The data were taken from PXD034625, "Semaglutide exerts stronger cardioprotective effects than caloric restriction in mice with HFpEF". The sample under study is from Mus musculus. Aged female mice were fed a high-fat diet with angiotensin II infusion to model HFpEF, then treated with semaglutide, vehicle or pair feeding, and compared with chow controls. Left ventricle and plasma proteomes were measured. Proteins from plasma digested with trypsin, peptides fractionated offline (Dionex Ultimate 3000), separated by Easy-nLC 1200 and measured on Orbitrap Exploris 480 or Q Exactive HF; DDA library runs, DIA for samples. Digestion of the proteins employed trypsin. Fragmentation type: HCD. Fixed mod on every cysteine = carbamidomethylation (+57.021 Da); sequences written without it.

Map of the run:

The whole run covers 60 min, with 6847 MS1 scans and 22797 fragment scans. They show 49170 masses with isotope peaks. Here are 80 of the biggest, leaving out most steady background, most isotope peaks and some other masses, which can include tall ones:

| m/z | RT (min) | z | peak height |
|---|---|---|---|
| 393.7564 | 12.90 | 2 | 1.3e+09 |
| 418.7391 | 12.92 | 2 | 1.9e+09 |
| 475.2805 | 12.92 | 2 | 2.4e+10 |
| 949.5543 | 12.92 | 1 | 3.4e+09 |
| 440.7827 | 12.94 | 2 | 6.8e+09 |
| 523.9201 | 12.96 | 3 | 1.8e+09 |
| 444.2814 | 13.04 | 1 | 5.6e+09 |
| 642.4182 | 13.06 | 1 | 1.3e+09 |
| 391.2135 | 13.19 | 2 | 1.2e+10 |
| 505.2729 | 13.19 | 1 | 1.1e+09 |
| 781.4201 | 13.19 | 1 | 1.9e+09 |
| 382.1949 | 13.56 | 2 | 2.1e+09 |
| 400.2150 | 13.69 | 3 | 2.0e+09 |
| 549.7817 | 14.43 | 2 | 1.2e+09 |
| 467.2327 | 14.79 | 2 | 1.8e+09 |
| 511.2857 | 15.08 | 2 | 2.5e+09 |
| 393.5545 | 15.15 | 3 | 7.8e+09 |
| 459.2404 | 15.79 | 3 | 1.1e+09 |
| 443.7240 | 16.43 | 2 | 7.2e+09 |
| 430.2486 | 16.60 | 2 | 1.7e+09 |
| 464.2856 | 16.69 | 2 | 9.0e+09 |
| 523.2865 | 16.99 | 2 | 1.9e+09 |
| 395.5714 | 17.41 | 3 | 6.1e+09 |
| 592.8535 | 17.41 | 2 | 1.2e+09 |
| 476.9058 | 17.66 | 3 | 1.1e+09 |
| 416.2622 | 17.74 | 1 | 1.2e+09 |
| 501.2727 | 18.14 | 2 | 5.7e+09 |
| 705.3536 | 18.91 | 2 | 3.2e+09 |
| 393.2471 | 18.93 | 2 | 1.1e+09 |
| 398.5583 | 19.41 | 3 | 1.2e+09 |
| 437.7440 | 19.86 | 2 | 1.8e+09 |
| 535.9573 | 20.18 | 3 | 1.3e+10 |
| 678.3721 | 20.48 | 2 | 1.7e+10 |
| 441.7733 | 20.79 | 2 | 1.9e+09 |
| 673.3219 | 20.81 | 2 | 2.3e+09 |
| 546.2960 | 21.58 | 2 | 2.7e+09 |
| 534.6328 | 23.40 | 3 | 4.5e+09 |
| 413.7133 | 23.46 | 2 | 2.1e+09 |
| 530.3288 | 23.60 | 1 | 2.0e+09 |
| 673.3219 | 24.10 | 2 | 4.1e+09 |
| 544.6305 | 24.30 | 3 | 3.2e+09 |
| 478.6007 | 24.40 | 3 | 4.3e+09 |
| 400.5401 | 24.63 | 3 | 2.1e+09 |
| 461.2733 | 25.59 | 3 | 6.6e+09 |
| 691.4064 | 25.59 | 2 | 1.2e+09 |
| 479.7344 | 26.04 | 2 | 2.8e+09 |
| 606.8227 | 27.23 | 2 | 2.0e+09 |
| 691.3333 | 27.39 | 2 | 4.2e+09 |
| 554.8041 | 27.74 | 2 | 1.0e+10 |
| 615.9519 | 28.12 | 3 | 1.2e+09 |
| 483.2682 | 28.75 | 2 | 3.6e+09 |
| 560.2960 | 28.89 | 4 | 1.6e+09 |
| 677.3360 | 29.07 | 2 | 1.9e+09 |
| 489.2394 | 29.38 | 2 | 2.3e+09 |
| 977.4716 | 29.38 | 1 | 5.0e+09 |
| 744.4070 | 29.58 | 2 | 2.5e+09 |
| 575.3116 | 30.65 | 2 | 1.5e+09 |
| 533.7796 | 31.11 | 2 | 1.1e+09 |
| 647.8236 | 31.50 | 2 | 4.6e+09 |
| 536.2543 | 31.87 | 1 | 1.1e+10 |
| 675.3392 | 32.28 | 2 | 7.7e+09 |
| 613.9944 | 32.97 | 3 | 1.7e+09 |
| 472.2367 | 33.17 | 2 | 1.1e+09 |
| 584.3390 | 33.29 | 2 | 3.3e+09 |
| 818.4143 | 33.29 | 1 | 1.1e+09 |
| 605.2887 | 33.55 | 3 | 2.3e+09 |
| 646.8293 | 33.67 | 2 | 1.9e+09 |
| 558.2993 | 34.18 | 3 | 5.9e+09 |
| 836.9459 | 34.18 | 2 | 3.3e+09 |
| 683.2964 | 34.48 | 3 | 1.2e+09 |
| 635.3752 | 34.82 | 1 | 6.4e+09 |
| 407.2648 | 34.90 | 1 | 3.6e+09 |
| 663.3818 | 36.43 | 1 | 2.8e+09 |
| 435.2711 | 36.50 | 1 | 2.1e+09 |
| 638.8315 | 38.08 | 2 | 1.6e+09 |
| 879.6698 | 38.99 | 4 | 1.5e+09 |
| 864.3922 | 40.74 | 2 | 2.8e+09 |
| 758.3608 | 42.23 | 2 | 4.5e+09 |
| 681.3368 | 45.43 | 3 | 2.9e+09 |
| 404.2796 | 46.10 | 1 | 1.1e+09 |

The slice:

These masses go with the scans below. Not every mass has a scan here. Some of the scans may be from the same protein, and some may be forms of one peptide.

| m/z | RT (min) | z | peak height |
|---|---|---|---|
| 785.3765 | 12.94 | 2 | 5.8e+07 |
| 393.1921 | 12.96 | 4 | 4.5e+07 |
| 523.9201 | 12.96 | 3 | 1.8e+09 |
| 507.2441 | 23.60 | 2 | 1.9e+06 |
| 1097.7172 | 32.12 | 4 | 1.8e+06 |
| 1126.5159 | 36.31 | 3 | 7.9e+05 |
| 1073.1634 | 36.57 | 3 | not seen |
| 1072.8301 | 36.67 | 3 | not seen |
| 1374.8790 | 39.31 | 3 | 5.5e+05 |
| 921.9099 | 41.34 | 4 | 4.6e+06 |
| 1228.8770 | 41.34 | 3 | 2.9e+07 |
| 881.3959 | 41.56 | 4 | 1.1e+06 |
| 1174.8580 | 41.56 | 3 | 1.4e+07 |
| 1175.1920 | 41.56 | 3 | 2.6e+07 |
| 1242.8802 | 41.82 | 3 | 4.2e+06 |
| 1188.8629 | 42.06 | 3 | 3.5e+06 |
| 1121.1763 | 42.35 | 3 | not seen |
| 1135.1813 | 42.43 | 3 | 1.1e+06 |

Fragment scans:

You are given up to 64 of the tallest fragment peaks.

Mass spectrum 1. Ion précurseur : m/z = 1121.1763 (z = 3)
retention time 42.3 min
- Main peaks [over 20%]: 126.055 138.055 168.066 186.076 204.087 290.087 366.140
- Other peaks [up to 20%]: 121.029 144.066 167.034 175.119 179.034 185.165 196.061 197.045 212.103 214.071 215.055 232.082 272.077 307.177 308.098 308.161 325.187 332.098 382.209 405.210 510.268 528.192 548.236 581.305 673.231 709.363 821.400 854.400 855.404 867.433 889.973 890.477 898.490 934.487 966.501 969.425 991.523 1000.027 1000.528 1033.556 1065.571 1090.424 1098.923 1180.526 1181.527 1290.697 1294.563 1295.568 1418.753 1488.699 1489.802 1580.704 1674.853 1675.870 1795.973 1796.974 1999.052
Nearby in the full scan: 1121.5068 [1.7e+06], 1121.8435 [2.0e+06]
Annotation:
175.119,y1+
405.210,y3+
212.103,b2+
325.187,b3+
382.209,b4+
510.268,b5+
581.305,b6+
709.363,b7+
867.433,b9+
966.501,b10+
1065.571,b11+
307.177,b3-H2O+
308.161,b3-NH3+
138.055,HexNAc fragment oxonium
144.066,HexNAc fragment oxonium
168.066,HexNAc-2H2O oxonium
186.076,HexNAc-H2O oxonium
204.087,HexNAc oxonium
290.087,NeuGc-H2O oxonium
308.098,NeuGc oxonium
366.140,HexHexNAc oxonium
528.192,Hex2HexNAc oxonium
898.490,Y0++
1000.027,Y1++
1795.973,Y0+
1999.052,Y1+
1000.528,Y1++ isotope
1796.974,Y0+ isotope
Sequence: NPLGQAQSAVVIN(HexNAc3Hex4NeuGc1)VTER via the M+1 peak
Match confidence: 90%
Other contenders: none in contention

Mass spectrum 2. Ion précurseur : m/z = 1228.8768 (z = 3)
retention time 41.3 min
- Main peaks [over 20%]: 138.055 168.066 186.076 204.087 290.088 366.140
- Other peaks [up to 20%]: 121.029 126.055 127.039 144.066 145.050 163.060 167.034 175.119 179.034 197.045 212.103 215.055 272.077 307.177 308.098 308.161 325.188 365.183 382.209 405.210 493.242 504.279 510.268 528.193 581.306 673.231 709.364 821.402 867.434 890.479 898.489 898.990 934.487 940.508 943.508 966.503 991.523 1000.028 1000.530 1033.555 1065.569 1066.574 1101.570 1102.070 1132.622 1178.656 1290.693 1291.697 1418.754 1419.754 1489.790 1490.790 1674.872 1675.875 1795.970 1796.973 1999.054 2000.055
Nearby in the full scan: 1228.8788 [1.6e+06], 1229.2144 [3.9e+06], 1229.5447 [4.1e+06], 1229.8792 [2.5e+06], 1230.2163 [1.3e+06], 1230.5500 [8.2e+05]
Annotation:
175.119,y1+
405.210,y3+
504.279,y4+
212.103,b2+
325.188,b3+
382.209,b4+
510.268,b5+
581.306,b6+
709.364,b7+
867.434,b9+
966.503,b10+
1065.569,b11+
1178.656,b12+
307.177,b3-H2O+
308.161,b3-NH3+
365.183,b4-NH3+
493.242,b5-NH3+
138.055,HexNAc fragment oxonium
144.066,HexNAc fragment oxonium
168.066,HexNAc-2H2O oxonium
186.076,HexNAc-H2O oxonium
204.087,HexNAc oxonium
290.088,NeuGc-H2O oxonium
308.098,NeuGc oxonium
366.140,HexHexNAc oxonium
528.193,Hex2HexNAc oxonium
898.489,Y0++
1000.028,Y1++
1101.570,Y2++
1795.970,Y0+
1999.054,Y1+
1000.530,Y1++ isotope
1066.574,b11+ isotope
1102.070,Y2++ isotope
1796.973,Y0+ isotope
2000.055,Y1+ isotope
Sequence: NPLGQAQSAVVIN(HexNAc3Hex6NeuGc1)VTER
Match confidence: 90%
Other contenders: none in contention

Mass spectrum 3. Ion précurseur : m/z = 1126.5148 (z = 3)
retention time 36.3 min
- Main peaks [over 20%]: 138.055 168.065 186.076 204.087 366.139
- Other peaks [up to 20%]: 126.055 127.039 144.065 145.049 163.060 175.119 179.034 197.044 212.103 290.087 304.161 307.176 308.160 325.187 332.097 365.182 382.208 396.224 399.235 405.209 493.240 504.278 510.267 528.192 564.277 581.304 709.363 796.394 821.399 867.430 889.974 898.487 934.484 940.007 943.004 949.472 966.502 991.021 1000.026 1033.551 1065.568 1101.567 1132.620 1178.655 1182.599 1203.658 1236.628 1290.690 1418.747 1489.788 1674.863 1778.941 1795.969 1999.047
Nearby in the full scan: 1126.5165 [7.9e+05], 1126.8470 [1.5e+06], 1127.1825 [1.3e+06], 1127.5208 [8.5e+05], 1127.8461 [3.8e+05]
Annotation:
175.119,y1+
304.161,y2+
405.209,y3+
504.278,y4+
212.103,b2+
325.187,b3+
382.208,b4+
510.267,b5+
581.304,b6+
709.363,b7+
796.394,b8+
867.430,b9+
966.502,b10+
1065.568,b11+
1178.655,b12+
307.176,b3-H2O+
308.160,b3-NH3+
365.182,b4-NH3+
493.240,b5-NH3+
564.277,b6-NH3+
949.472,b10-NH3+
138.055,HexNAc fragment oxonium
144.065,HexNAc fragment oxonium
168.065,HexNAc-2H2O oxonium
186.076,HexNAc-H2O oxonium
204.087,HexNAc oxonium
366.139,HexHexNAc oxonium
528.192,Hex2HexNAc oxonium
898.487,Y0++
1000.026,Y1++
1101.567,Y2++
1182.599,Y3++
1795.969,Y0+
1999.047,Y1+
396.224,int(PLGQ)
Sequence: NPLGQAQSAVVIN(HexNAc3Hex6)VTER
Match confidence: 90%
Other contenders: none in contention

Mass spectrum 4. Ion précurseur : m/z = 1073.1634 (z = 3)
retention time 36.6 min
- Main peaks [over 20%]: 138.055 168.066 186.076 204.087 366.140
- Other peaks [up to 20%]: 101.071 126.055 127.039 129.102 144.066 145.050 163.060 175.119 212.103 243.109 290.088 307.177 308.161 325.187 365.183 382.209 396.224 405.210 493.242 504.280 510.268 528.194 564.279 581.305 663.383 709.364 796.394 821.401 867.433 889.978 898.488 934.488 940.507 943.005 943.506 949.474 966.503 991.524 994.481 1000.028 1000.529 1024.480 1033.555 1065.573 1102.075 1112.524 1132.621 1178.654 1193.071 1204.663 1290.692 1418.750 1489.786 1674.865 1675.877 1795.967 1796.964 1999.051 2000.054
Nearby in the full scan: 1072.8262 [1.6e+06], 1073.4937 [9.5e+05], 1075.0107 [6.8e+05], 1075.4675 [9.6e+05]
Annotation:
175.119,y1+
405.210,y3+
504.280,y4+
212.103,b2+
325.187,b3+
382.209,b4+
510.268,b5+
581.305,b6+
709.364,b7+
796.394,b8+
867.433,b9+
966.503,b10+
1065.573,b11+
1178.654,b12+
307.177,b3-H2O+
308.161,b3-NH3+
365.183,b4-NH3+
493.242,b5-NH3+
564.279,b6-NH3+
949.474,b10-NH3+
138.055,HexNAc fragment oxonium
144.066,HexNAc fragment oxonium
168.066,HexNAc-2H2O oxonium
186.076,HexNAc-H2O oxonium
204.087,HexNAc oxonium
366.140,HexHexNAc oxonium
528.194,Hex2HexNAc oxonium
898.488,Y0++
1000.028,Y1++
1795.967,Y0+
1999.051,Y1+
396.224,int(PLGQ)
101.071,imm Q
1000.529,Y1++ isotope
1796.964,Y0+ isotope
2000.054,Y1+ isotope
Sequence: NPLGQAQSAVVIN(HexNAc3Hex5)VTER via the M+2 peak
Match confidence: 90%
Other contenders: none in contention

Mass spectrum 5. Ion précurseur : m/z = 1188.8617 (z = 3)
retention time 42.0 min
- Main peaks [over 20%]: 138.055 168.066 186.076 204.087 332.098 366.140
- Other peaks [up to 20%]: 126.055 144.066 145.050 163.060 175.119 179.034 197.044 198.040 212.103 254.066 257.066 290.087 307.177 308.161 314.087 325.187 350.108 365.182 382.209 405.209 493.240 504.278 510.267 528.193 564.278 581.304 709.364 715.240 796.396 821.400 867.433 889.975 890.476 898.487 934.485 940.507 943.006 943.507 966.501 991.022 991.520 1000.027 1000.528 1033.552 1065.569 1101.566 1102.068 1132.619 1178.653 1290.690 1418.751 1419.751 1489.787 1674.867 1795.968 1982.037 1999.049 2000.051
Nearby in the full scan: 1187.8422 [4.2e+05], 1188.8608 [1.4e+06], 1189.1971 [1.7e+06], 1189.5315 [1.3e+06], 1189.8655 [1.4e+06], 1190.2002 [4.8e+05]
Annotation:
175.119,y1+
405.209,y3+
504.278,y4+
212.103,b2+
325.187,b3+
382.209,b4+
510.267,b5+
581.304,b6+
709.364,b7+
796.396,b8+
867.433,b9+
966.501,b10+
1065.569,b11+
1178.653,b12+
307.177,b3-H2O+
308.161,b3-NH3+
365.182,b4-NH3+
493.240,b5-NH3+
564.278,b6-NH3+
138.055,HexNAc fragment oxonium
144.066,HexNAc fragment oxonium
168.066,HexNAc-2H2O oxonium
186.076,HexNAc-H2O oxonium
204.087,HexNAc oxonium
290.087,NeuGc-H2O oxonium
366.140,HexHexNAc oxonium
528.193,Hex2HexNAc oxonium
898.487,Y0++
1000.027,Y1++
1101.566,Y2++
1795.968,Y0+
1999.049,Y1+
1000.528,Y1++ isotope
1102.068,Y2++ isotope
2000.051,Y1+ isotope
Sequence: NPLGQAQSAVVIN(HexNAc4Hex4NeuGc1)VTER via the M+1 peak
Match confidence: 90%
Other contenders: none in contention

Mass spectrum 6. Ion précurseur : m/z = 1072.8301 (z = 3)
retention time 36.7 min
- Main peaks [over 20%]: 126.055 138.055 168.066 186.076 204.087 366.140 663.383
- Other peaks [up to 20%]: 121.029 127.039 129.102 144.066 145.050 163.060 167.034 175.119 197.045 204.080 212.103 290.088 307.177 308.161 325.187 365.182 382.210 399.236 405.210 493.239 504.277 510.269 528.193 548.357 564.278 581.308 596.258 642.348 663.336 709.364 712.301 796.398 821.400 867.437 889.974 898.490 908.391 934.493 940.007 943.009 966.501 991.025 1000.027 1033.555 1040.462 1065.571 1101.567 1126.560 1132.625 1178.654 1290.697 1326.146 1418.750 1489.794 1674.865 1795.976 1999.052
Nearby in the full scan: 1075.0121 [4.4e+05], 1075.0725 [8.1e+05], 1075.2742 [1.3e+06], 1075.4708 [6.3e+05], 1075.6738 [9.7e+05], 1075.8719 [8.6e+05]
Annotation:
175.119,y1+
405.210,y3+
504.277,y4+
212.103,b2+
325.187,b3+
382.210,b4+
510.269,b5+
581.308,b6+
709.364,b7+
796.398,b8+
867.437,b9+
966.501,b10+
1065.571,b11+
1178.654,b12+
307.177,b3-H2O+
308.161,b3-NH3+
365.182,b4-NH3+
493.239,b5-NH3+
564.278,b6-NH3+
138.055,HexNAc fragment oxonium
144.066,HexNAc fragment oxonium
168.066,HexNAc-2H2O oxonium
186.076,HexNAc-H2O oxonium
204.087,HexNAc oxonium
366.140,HexHexNAc oxonium
528.193,Hex2HexNAc oxonium
898.490,Y0++
1000.027,Y1++
1101.567,Y2++
1795.976,Y0+
1999.052,Y1+
Sequence: NPLGQAQSAVVIN(HexNAc3Hex5)VTER via the M+1 peak
Match confidence: 90%
Other contenders: none in contention

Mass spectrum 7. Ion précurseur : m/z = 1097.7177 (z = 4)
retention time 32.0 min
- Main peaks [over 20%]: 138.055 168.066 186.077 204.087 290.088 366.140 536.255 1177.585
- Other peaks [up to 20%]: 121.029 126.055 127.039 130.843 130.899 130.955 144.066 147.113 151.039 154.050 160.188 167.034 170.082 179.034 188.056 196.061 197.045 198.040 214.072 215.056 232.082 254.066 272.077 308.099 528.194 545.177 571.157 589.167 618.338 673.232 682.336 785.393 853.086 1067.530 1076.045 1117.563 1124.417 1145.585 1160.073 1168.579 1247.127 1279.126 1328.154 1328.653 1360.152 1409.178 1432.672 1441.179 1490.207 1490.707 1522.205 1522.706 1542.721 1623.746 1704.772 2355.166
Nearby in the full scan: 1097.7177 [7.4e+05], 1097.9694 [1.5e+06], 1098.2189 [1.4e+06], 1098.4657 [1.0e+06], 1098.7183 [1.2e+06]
Annotation: no ion series assigned
Sequence: none found

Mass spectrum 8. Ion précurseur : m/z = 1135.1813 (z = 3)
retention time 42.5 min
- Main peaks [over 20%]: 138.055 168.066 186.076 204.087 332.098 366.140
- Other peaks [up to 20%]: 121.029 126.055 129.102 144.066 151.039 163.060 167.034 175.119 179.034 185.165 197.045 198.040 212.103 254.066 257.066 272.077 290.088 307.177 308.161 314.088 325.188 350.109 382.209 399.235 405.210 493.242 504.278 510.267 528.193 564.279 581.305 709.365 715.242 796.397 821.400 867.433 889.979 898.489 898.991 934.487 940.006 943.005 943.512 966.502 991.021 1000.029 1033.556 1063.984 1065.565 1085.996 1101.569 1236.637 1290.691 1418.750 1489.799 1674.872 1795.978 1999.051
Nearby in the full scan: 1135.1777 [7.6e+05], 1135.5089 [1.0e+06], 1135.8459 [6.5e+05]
Annotation:
175.119,y1+
405.210,y3+
504.278,y4+
212.103,b2+
325.188,b3+
382.209,b4+
510.267,b5+
581.305,b6+
709.365,b7+
796.397,b8+
867.433,b9+
966.502,b10+
1065.565,b11+
307.177,b3-H2O+
308.161,b3-NH3+
493.242,b5-NH3+
564.279,b6-NH3+
138.055,HexNAc fragment oxonium
144.066,HexNAc fragment oxonium
168.066,HexNAc-2H2O oxonium
186.076,HexNAc-H2O oxonium
204.087,HexNAc oxonium
290.088,NeuGc-H2O oxonium
366.140,HexHexNAc oxonium
528.193,Hex2HexNAc oxonium
898.489,Y0++
1000.029,Y1++
1101.569,Y2++
1795.978,Y0+
1999.051,Y1+
898.991,Y0++ isotope
Sequence: NPLGQAQSAVVIN(HexNAc4Hex3NeuGc1)VTER via the M+2 peak
Match confidence: 90%
Other contenders: none in contention

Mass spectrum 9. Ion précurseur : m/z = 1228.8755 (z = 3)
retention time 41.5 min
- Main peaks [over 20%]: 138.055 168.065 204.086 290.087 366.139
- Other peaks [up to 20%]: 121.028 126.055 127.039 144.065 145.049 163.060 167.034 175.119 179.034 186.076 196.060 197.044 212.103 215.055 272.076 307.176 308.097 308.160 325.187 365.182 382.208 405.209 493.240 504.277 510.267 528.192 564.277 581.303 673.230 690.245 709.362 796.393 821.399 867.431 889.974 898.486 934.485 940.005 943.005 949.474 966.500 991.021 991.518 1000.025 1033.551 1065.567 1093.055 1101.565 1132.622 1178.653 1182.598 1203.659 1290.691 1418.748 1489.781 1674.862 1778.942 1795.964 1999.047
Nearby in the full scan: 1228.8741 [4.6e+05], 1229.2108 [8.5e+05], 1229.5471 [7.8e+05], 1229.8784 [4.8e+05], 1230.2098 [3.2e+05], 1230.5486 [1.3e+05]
Annotation:
175.119,y1+
405.209,y3+
504.277,y4+
212.103,b2+
325.187,b3+
382.208,b4+
510.267,b5+
581.303,b6+
709.362,b7+
796.393,b8+
867.431,b9+
966.500,b10+
1065.567,b11+
1178.653,b12+
307.176,b3-H2O+
308.160,b3-NH3+
365.182,b4-NH3+
493.240,b5-NH3+
564.277,b6-NH3+
949.474,b10-NH3+
138.055,HexNAc fragment oxonium
144.065,HexNAc fragment oxonium
168.065,HexNAc-2H2O oxonium
186.076,HexNAc-H2O oxonium
204.086,HexNAc oxonium
290.087,NeuGc-H2O oxonium
308.097,NeuGc oxonium
366.139,HexHexNAc oxonium
528.192,Hex2HexNAc oxonium
898.486,Y0++
1000.025,Y1++
1101.565,Y2++
1182.598,Y3++
1795.964,Y0+
1999.047,Y1+
Sequence: NPLGQAQSAVVIN(HexNAc3Hex6NeuGc1)VTER
Match confidence: 90%
Other contenders: none in contention

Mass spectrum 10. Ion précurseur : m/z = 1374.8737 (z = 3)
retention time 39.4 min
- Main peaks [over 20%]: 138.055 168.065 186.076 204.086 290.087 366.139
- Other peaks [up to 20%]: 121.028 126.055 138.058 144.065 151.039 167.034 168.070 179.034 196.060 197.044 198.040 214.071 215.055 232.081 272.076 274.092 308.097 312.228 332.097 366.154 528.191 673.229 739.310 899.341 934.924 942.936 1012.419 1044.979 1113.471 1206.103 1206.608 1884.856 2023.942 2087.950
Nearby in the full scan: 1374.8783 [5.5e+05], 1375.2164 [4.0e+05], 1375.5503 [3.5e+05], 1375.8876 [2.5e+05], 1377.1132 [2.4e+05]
Annotation:
739.310,y6+
899.341,y7+
1012.419,y8+
1113.471,y9+
312.228,b3+
138.055,HexNAc fragment oxonium
144.065,HexNAc fragment oxonium
168.065,HexNAc-2H2O oxonium
186.076,HexNAc-H2O oxonium
204.086,HexNAc oxonium
290.087,NeuGc-H2O oxonium
308.097,NeuGc oxonium
366.139,HexHexNAc oxonium
528.191,Hex2HexNAc oxonium
942.936,Y0++
1884.856,Y0+
2087.950,Y1+
Sequence: VVLAGSN(HexNAc4Hex5NeuGc2)MTICCM(ox)SPTK via the M+1 peak
Match confidence: 90%
Other contenders: none in contention

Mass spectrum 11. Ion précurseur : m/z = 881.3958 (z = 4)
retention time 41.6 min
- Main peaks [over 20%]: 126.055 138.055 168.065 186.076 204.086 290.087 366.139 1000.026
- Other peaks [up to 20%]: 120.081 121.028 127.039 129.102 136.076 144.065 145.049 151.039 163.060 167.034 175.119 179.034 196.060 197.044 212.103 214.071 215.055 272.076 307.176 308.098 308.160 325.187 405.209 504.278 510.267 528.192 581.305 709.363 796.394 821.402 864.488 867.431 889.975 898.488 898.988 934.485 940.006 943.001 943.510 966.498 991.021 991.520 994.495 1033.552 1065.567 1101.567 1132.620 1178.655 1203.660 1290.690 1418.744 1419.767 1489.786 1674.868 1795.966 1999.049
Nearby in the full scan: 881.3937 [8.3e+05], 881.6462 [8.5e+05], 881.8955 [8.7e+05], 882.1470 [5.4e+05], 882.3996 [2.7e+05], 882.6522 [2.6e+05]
Annotation:
175.119,y1+
405.209,y3+
504.278,y4+
212.103,b2+
325.187,b3+
510.267,b5+
581.305,b6+
709.363,b7+
796.394,b8+
867.431,b9+
966.498,b10+
1065.567,b11+
1178.655,b12+
307.176,b3-H2O+
308.160,b3-NH3+
138.055,HexNAc fragment oxonium
144.065,HexNAc fragment oxonium
168.065,HexNAc-2H2O oxonium
186.076,HexNAc-H2O oxonium
204.086,HexNAc oxonium
290.087,NeuGc-H2O oxonium
308.098,NeuGc oxonium
366.139,HexHexNAc oxonium
528.192,Hex2HexNAc oxonium
898.488,Y0++
1000.026,Y1++
1101.567,Y2++
1795.966,Y0+
1999.049,Y1+
898.988,Y0++ isotope
Sequence: NPLGQAQSAVVIN(HexNAc3Hex5NeuGc1)VTER
Match confidence: 90%
Other contenders: none in contention

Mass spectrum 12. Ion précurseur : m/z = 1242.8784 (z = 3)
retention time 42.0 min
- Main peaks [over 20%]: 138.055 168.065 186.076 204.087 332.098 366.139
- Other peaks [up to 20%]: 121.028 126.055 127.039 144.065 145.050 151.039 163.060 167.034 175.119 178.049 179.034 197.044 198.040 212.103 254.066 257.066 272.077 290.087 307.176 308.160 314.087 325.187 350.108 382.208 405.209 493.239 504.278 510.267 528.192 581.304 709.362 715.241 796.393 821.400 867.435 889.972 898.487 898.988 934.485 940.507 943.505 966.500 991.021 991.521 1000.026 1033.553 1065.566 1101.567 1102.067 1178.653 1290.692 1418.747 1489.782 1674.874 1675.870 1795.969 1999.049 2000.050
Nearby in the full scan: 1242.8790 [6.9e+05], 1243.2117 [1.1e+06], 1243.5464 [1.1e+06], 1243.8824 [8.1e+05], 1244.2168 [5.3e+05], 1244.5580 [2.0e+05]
Annotation:
175.119,y1+
405.209,y3+
504.278,y4+
212.103,b2+
325.187,b3+
382.208,b4+
510.267,b5+
581.304,b6+
709.362,b7+
796.393,b8+
867.435,b9+
966.500,b10+
1065.566,b11+
1178.653,b12+
307.176,b3-H2O+
308.160,b3-NH3+
493.239,b5-NH3+
138.055,HexNAc fragment oxonium
144.065,HexNAc fragment oxonium
168.065,HexNAc-2H2O oxonium
186.076,HexNAc-H2O oxonium
204.087,HexNAc oxonium
290.087,NeuGc-H2O oxonium
366.139,HexHexNAc oxonium
528.192,Hex2HexNAc oxonium
898.487,Y0++
1000.026,Y1++
1101.567,Y2++
1795.969,Y0+
1999.049,Y1+
898.988,Y0++ isotope
1102.067,Y2++ isotope
2000.050,Y1+ isotope
Sequence: NPLGQAQSAVVIN(HexNAc4Hex5NeuGc1)VTER via the M+1 peak
Match confidence: 90%
Other contenders: none in contention

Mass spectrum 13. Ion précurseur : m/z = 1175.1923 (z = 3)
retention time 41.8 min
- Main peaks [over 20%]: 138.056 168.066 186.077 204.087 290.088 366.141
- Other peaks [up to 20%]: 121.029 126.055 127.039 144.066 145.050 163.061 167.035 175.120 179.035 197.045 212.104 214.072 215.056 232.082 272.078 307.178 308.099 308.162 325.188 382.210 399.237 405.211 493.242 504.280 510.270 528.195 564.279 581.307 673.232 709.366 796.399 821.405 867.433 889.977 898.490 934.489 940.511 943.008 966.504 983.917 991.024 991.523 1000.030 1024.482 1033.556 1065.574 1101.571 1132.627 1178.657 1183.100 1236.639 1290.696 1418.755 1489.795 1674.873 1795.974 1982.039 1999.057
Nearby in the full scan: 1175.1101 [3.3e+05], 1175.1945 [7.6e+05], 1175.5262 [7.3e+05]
Annotation:
175.120,y1+
405.211,y3+
504.280,y4+
212.104,b2+
325.188,b3+
382.210,b4+
510.270,b5+
581.307,b6+
709.366,b7+
796.399,b8+
867.433,b9+
966.504,b10+
1065.574,b11+
1178.657,b12+
307.178,b3-H2O+
308.162,b3-NH3+
493.242,b5-NH3+
564.279,b6-NH3+
138.056,HexNAc fragment oxonium
144.066,HexNAc fragment oxonium
168.066,HexNAc-2H2O oxonium
186.077,HexNAc-H2O oxonium
204.087,HexNAc oxonium
290.088,NeuGc-H2O oxonium
308.099,NeuGc oxonium
366.141,HexHexNAc oxonium
528.195,Hex2HexNAc oxonium
898.490,Y0++
1000.030,Y1++
1101.571,Y2++
1795.974,Y0+
1999.057,Y1+
Sequence: NPLGQAQSAVVIN(HexNAc3Hex5NeuGc1)VTER via the M+1 peak
Match confidence: 90%
Other contenders: none in contention

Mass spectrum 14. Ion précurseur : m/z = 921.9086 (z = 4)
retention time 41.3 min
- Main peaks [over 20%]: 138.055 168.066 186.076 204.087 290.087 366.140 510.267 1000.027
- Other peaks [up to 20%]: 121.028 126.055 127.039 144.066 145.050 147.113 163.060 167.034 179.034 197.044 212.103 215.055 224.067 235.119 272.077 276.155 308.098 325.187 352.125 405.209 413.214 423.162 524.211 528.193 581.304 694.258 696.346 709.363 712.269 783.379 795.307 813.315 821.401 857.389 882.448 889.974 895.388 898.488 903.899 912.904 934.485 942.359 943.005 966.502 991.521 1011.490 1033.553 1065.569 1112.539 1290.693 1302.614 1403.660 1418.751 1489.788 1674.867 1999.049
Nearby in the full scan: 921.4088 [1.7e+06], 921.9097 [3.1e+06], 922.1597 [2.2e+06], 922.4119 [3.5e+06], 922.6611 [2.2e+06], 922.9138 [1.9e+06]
Annotation:
405.209,y3+
212.103,b2+
325.187,b3+
510.267,b5+
581.304,b6+
709.363,b7+
966.502,b10+
1065.569,b11+
138.055,HexNAc fragment oxonium
144.066,HexNAc fragment oxonium
168.066,HexNAc-2H2O oxonium
186.076,HexNAc-H2O oxonium
204.087,HexNAc oxonium
290.087,NeuGc-H2O oxonium
308.098,NeuGc oxonium
366.140,HexHexNAc oxonium
528.193,Hex2HexNAc oxonium
898.488,Y0++
1000.027,Y1++
1999.049,Y1+
Sequence: NPLGQAQSAVVIN(HexNAc3Hex6NeuGc1)VTER
Match confidence: 90%
Other contenders: none in contention

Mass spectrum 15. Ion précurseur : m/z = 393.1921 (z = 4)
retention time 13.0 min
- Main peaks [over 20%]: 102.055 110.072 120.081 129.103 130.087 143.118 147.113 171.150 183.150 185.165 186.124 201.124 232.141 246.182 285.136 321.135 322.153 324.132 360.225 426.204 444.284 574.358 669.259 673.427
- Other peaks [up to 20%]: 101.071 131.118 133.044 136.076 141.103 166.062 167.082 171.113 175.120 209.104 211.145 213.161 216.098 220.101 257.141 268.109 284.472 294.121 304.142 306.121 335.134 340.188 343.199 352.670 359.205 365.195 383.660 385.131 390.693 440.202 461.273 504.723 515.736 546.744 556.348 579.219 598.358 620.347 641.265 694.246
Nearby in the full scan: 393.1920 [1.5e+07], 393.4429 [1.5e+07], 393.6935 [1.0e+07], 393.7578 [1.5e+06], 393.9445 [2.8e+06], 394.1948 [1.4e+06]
Annotation:
147.113,y1+
246.182,y2+
360.225,y3+
461.273,y4+
285.136,b2+
669.259,b5+
335.134,b5++
383.660,b6++
440.202,b7++
504.723,b8++
129.103,y1-H2O+
130.087,y1-NH3+
343.199,y3-NH3+
257.141,a2+
641.265,a5+
340.188,int(PLE)
385.131,int(HSC)
102.055,imm E
110.072,imm H
120.081,imm F
133.044,imm C(cam)
Sequence: FHSCHPLETTNVK
Match confidence: 99%
Other contenders: none in contention

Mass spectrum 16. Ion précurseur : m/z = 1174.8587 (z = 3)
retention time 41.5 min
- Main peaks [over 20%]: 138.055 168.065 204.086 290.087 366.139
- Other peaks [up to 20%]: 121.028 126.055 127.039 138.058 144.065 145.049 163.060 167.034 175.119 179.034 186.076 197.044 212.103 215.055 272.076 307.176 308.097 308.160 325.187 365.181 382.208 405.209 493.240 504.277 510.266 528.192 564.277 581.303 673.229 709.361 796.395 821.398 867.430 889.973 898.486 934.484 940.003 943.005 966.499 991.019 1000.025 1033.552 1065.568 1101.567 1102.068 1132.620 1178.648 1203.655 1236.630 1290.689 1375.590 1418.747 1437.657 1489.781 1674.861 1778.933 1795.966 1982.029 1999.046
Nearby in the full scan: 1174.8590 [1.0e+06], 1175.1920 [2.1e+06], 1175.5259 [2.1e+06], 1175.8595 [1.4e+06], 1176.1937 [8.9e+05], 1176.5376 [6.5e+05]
Annotation:
175.119,y1+
405.209,y3+
504.277,y4+
212.103,b2+
325.187,b3+
382.208,b4+
510.266,b5+
581.303,b6+
709.361,b7+
796.395,b8+
867.430,b9+
966.499,b10+
1065.568,b11+
1178.648,b12+
307.176,b3-H2O+
308.160,b3-NH3+
365.181,b4-NH3+
493.240,b5-NH3+
564.277,b6-NH3+
138.055,HexNAc fragment oxonium
144.065,HexNAc fragment oxonium
168.065,HexNAc-2H2O oxonium
186.076,HexNAc-H2O oxonium
204.086,HexNAc oxonium
290.087,NeuGc-H2O oxonium
308.097,NeuGc oxonium
366.139,HexHexNAc oxonium
528.192,Hex2HexNAc oxonium
898.486,Y0++
1000.025,Y1++
1101.567,Y2++
1795.966,Y0+
1999.046,Y1+
1102.068,Y2++ isotope
Sequence: NPLGQAQSAVVIN(HexNAc3Hex5NeuGc1)VTER
Match confidence: 90%
Other contenders: none in contention

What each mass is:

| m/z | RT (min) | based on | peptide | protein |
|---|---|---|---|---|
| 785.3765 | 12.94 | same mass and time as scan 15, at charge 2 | FHSCHPLETTNVK | Lifr |
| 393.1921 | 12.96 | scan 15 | FHSCHPLETTNVK | Lifr |
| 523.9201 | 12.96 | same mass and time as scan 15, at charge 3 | FHSCHPLETTNVK | Lifr |
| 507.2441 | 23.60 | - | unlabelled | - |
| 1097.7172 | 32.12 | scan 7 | unlabelled | - |
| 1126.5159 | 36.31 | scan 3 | NPLGQAQSAVVIN(HexNAc3Hex6)VTER | Lifr |
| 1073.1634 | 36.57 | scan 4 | NPLGQAQSAVVIN(HexNAc3Hex5)VTER via the M+2 peak | Lifr |
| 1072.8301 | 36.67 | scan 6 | NPLGQAQSAVVIN(HexNAc3Hex5)VTER via the M+1 peak | Lifr |
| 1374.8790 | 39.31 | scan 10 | VVLAGSN(HexNAc4Hex5NeuGc2)MTICCM(ox)SPTK via the M+1 peak | Lifr |
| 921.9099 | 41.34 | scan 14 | NPLGQAQSAVVIN(HexNAc3Hex6NeuGc1)VTER | Lifr |
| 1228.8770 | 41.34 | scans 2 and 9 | NPLGQAQSAVVIN(HexNAc3Hex6NeuGc1)VTER | Lifr |
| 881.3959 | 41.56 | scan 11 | NPLGQAQSAVVIN(HexNAc3Hex5NeuGc1)VTER | Lifr |
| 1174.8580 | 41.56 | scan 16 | NPLGQAQSAVVIN(HexNAc3Hex5NeuGc1)VTER | Lifr |
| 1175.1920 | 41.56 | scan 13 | NPLGQAQSAVVIN(HexNAc3Hex5NeuGc1)VTER via the M+1 peak | Lifr |
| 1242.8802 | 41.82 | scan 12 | NPLGQAQSAVVIN(HexNAc4Hex5NeuGc1)VTER via the M+1 peak | Lifr |
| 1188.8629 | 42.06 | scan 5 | NPLGQAQSAVVIN(HexNAc4Hex4NeuGc1)VTER via the M+1 peak | Lifr |
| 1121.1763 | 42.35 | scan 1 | NPLGQAQSAVVIN(HexNAc3Hex4NeuGc1)VTER via the M+1 peak | Lifr |
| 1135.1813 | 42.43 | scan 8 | NPLGQAQSAVVIN(HexNAc4Hex3NeuGc1)VTER via the M+2 peak | Lifr |

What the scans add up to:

- Scans 1, 2, 3, 4, 5, 6, 8, 9, 10, 11, 12, 13, 14, 15 and 16: 3 peptides of Leukemia inhibitory factor receptor (Lifr, P42703). These scans cover residues 85-97, 255-271 and 409-425 of its 1092 residues.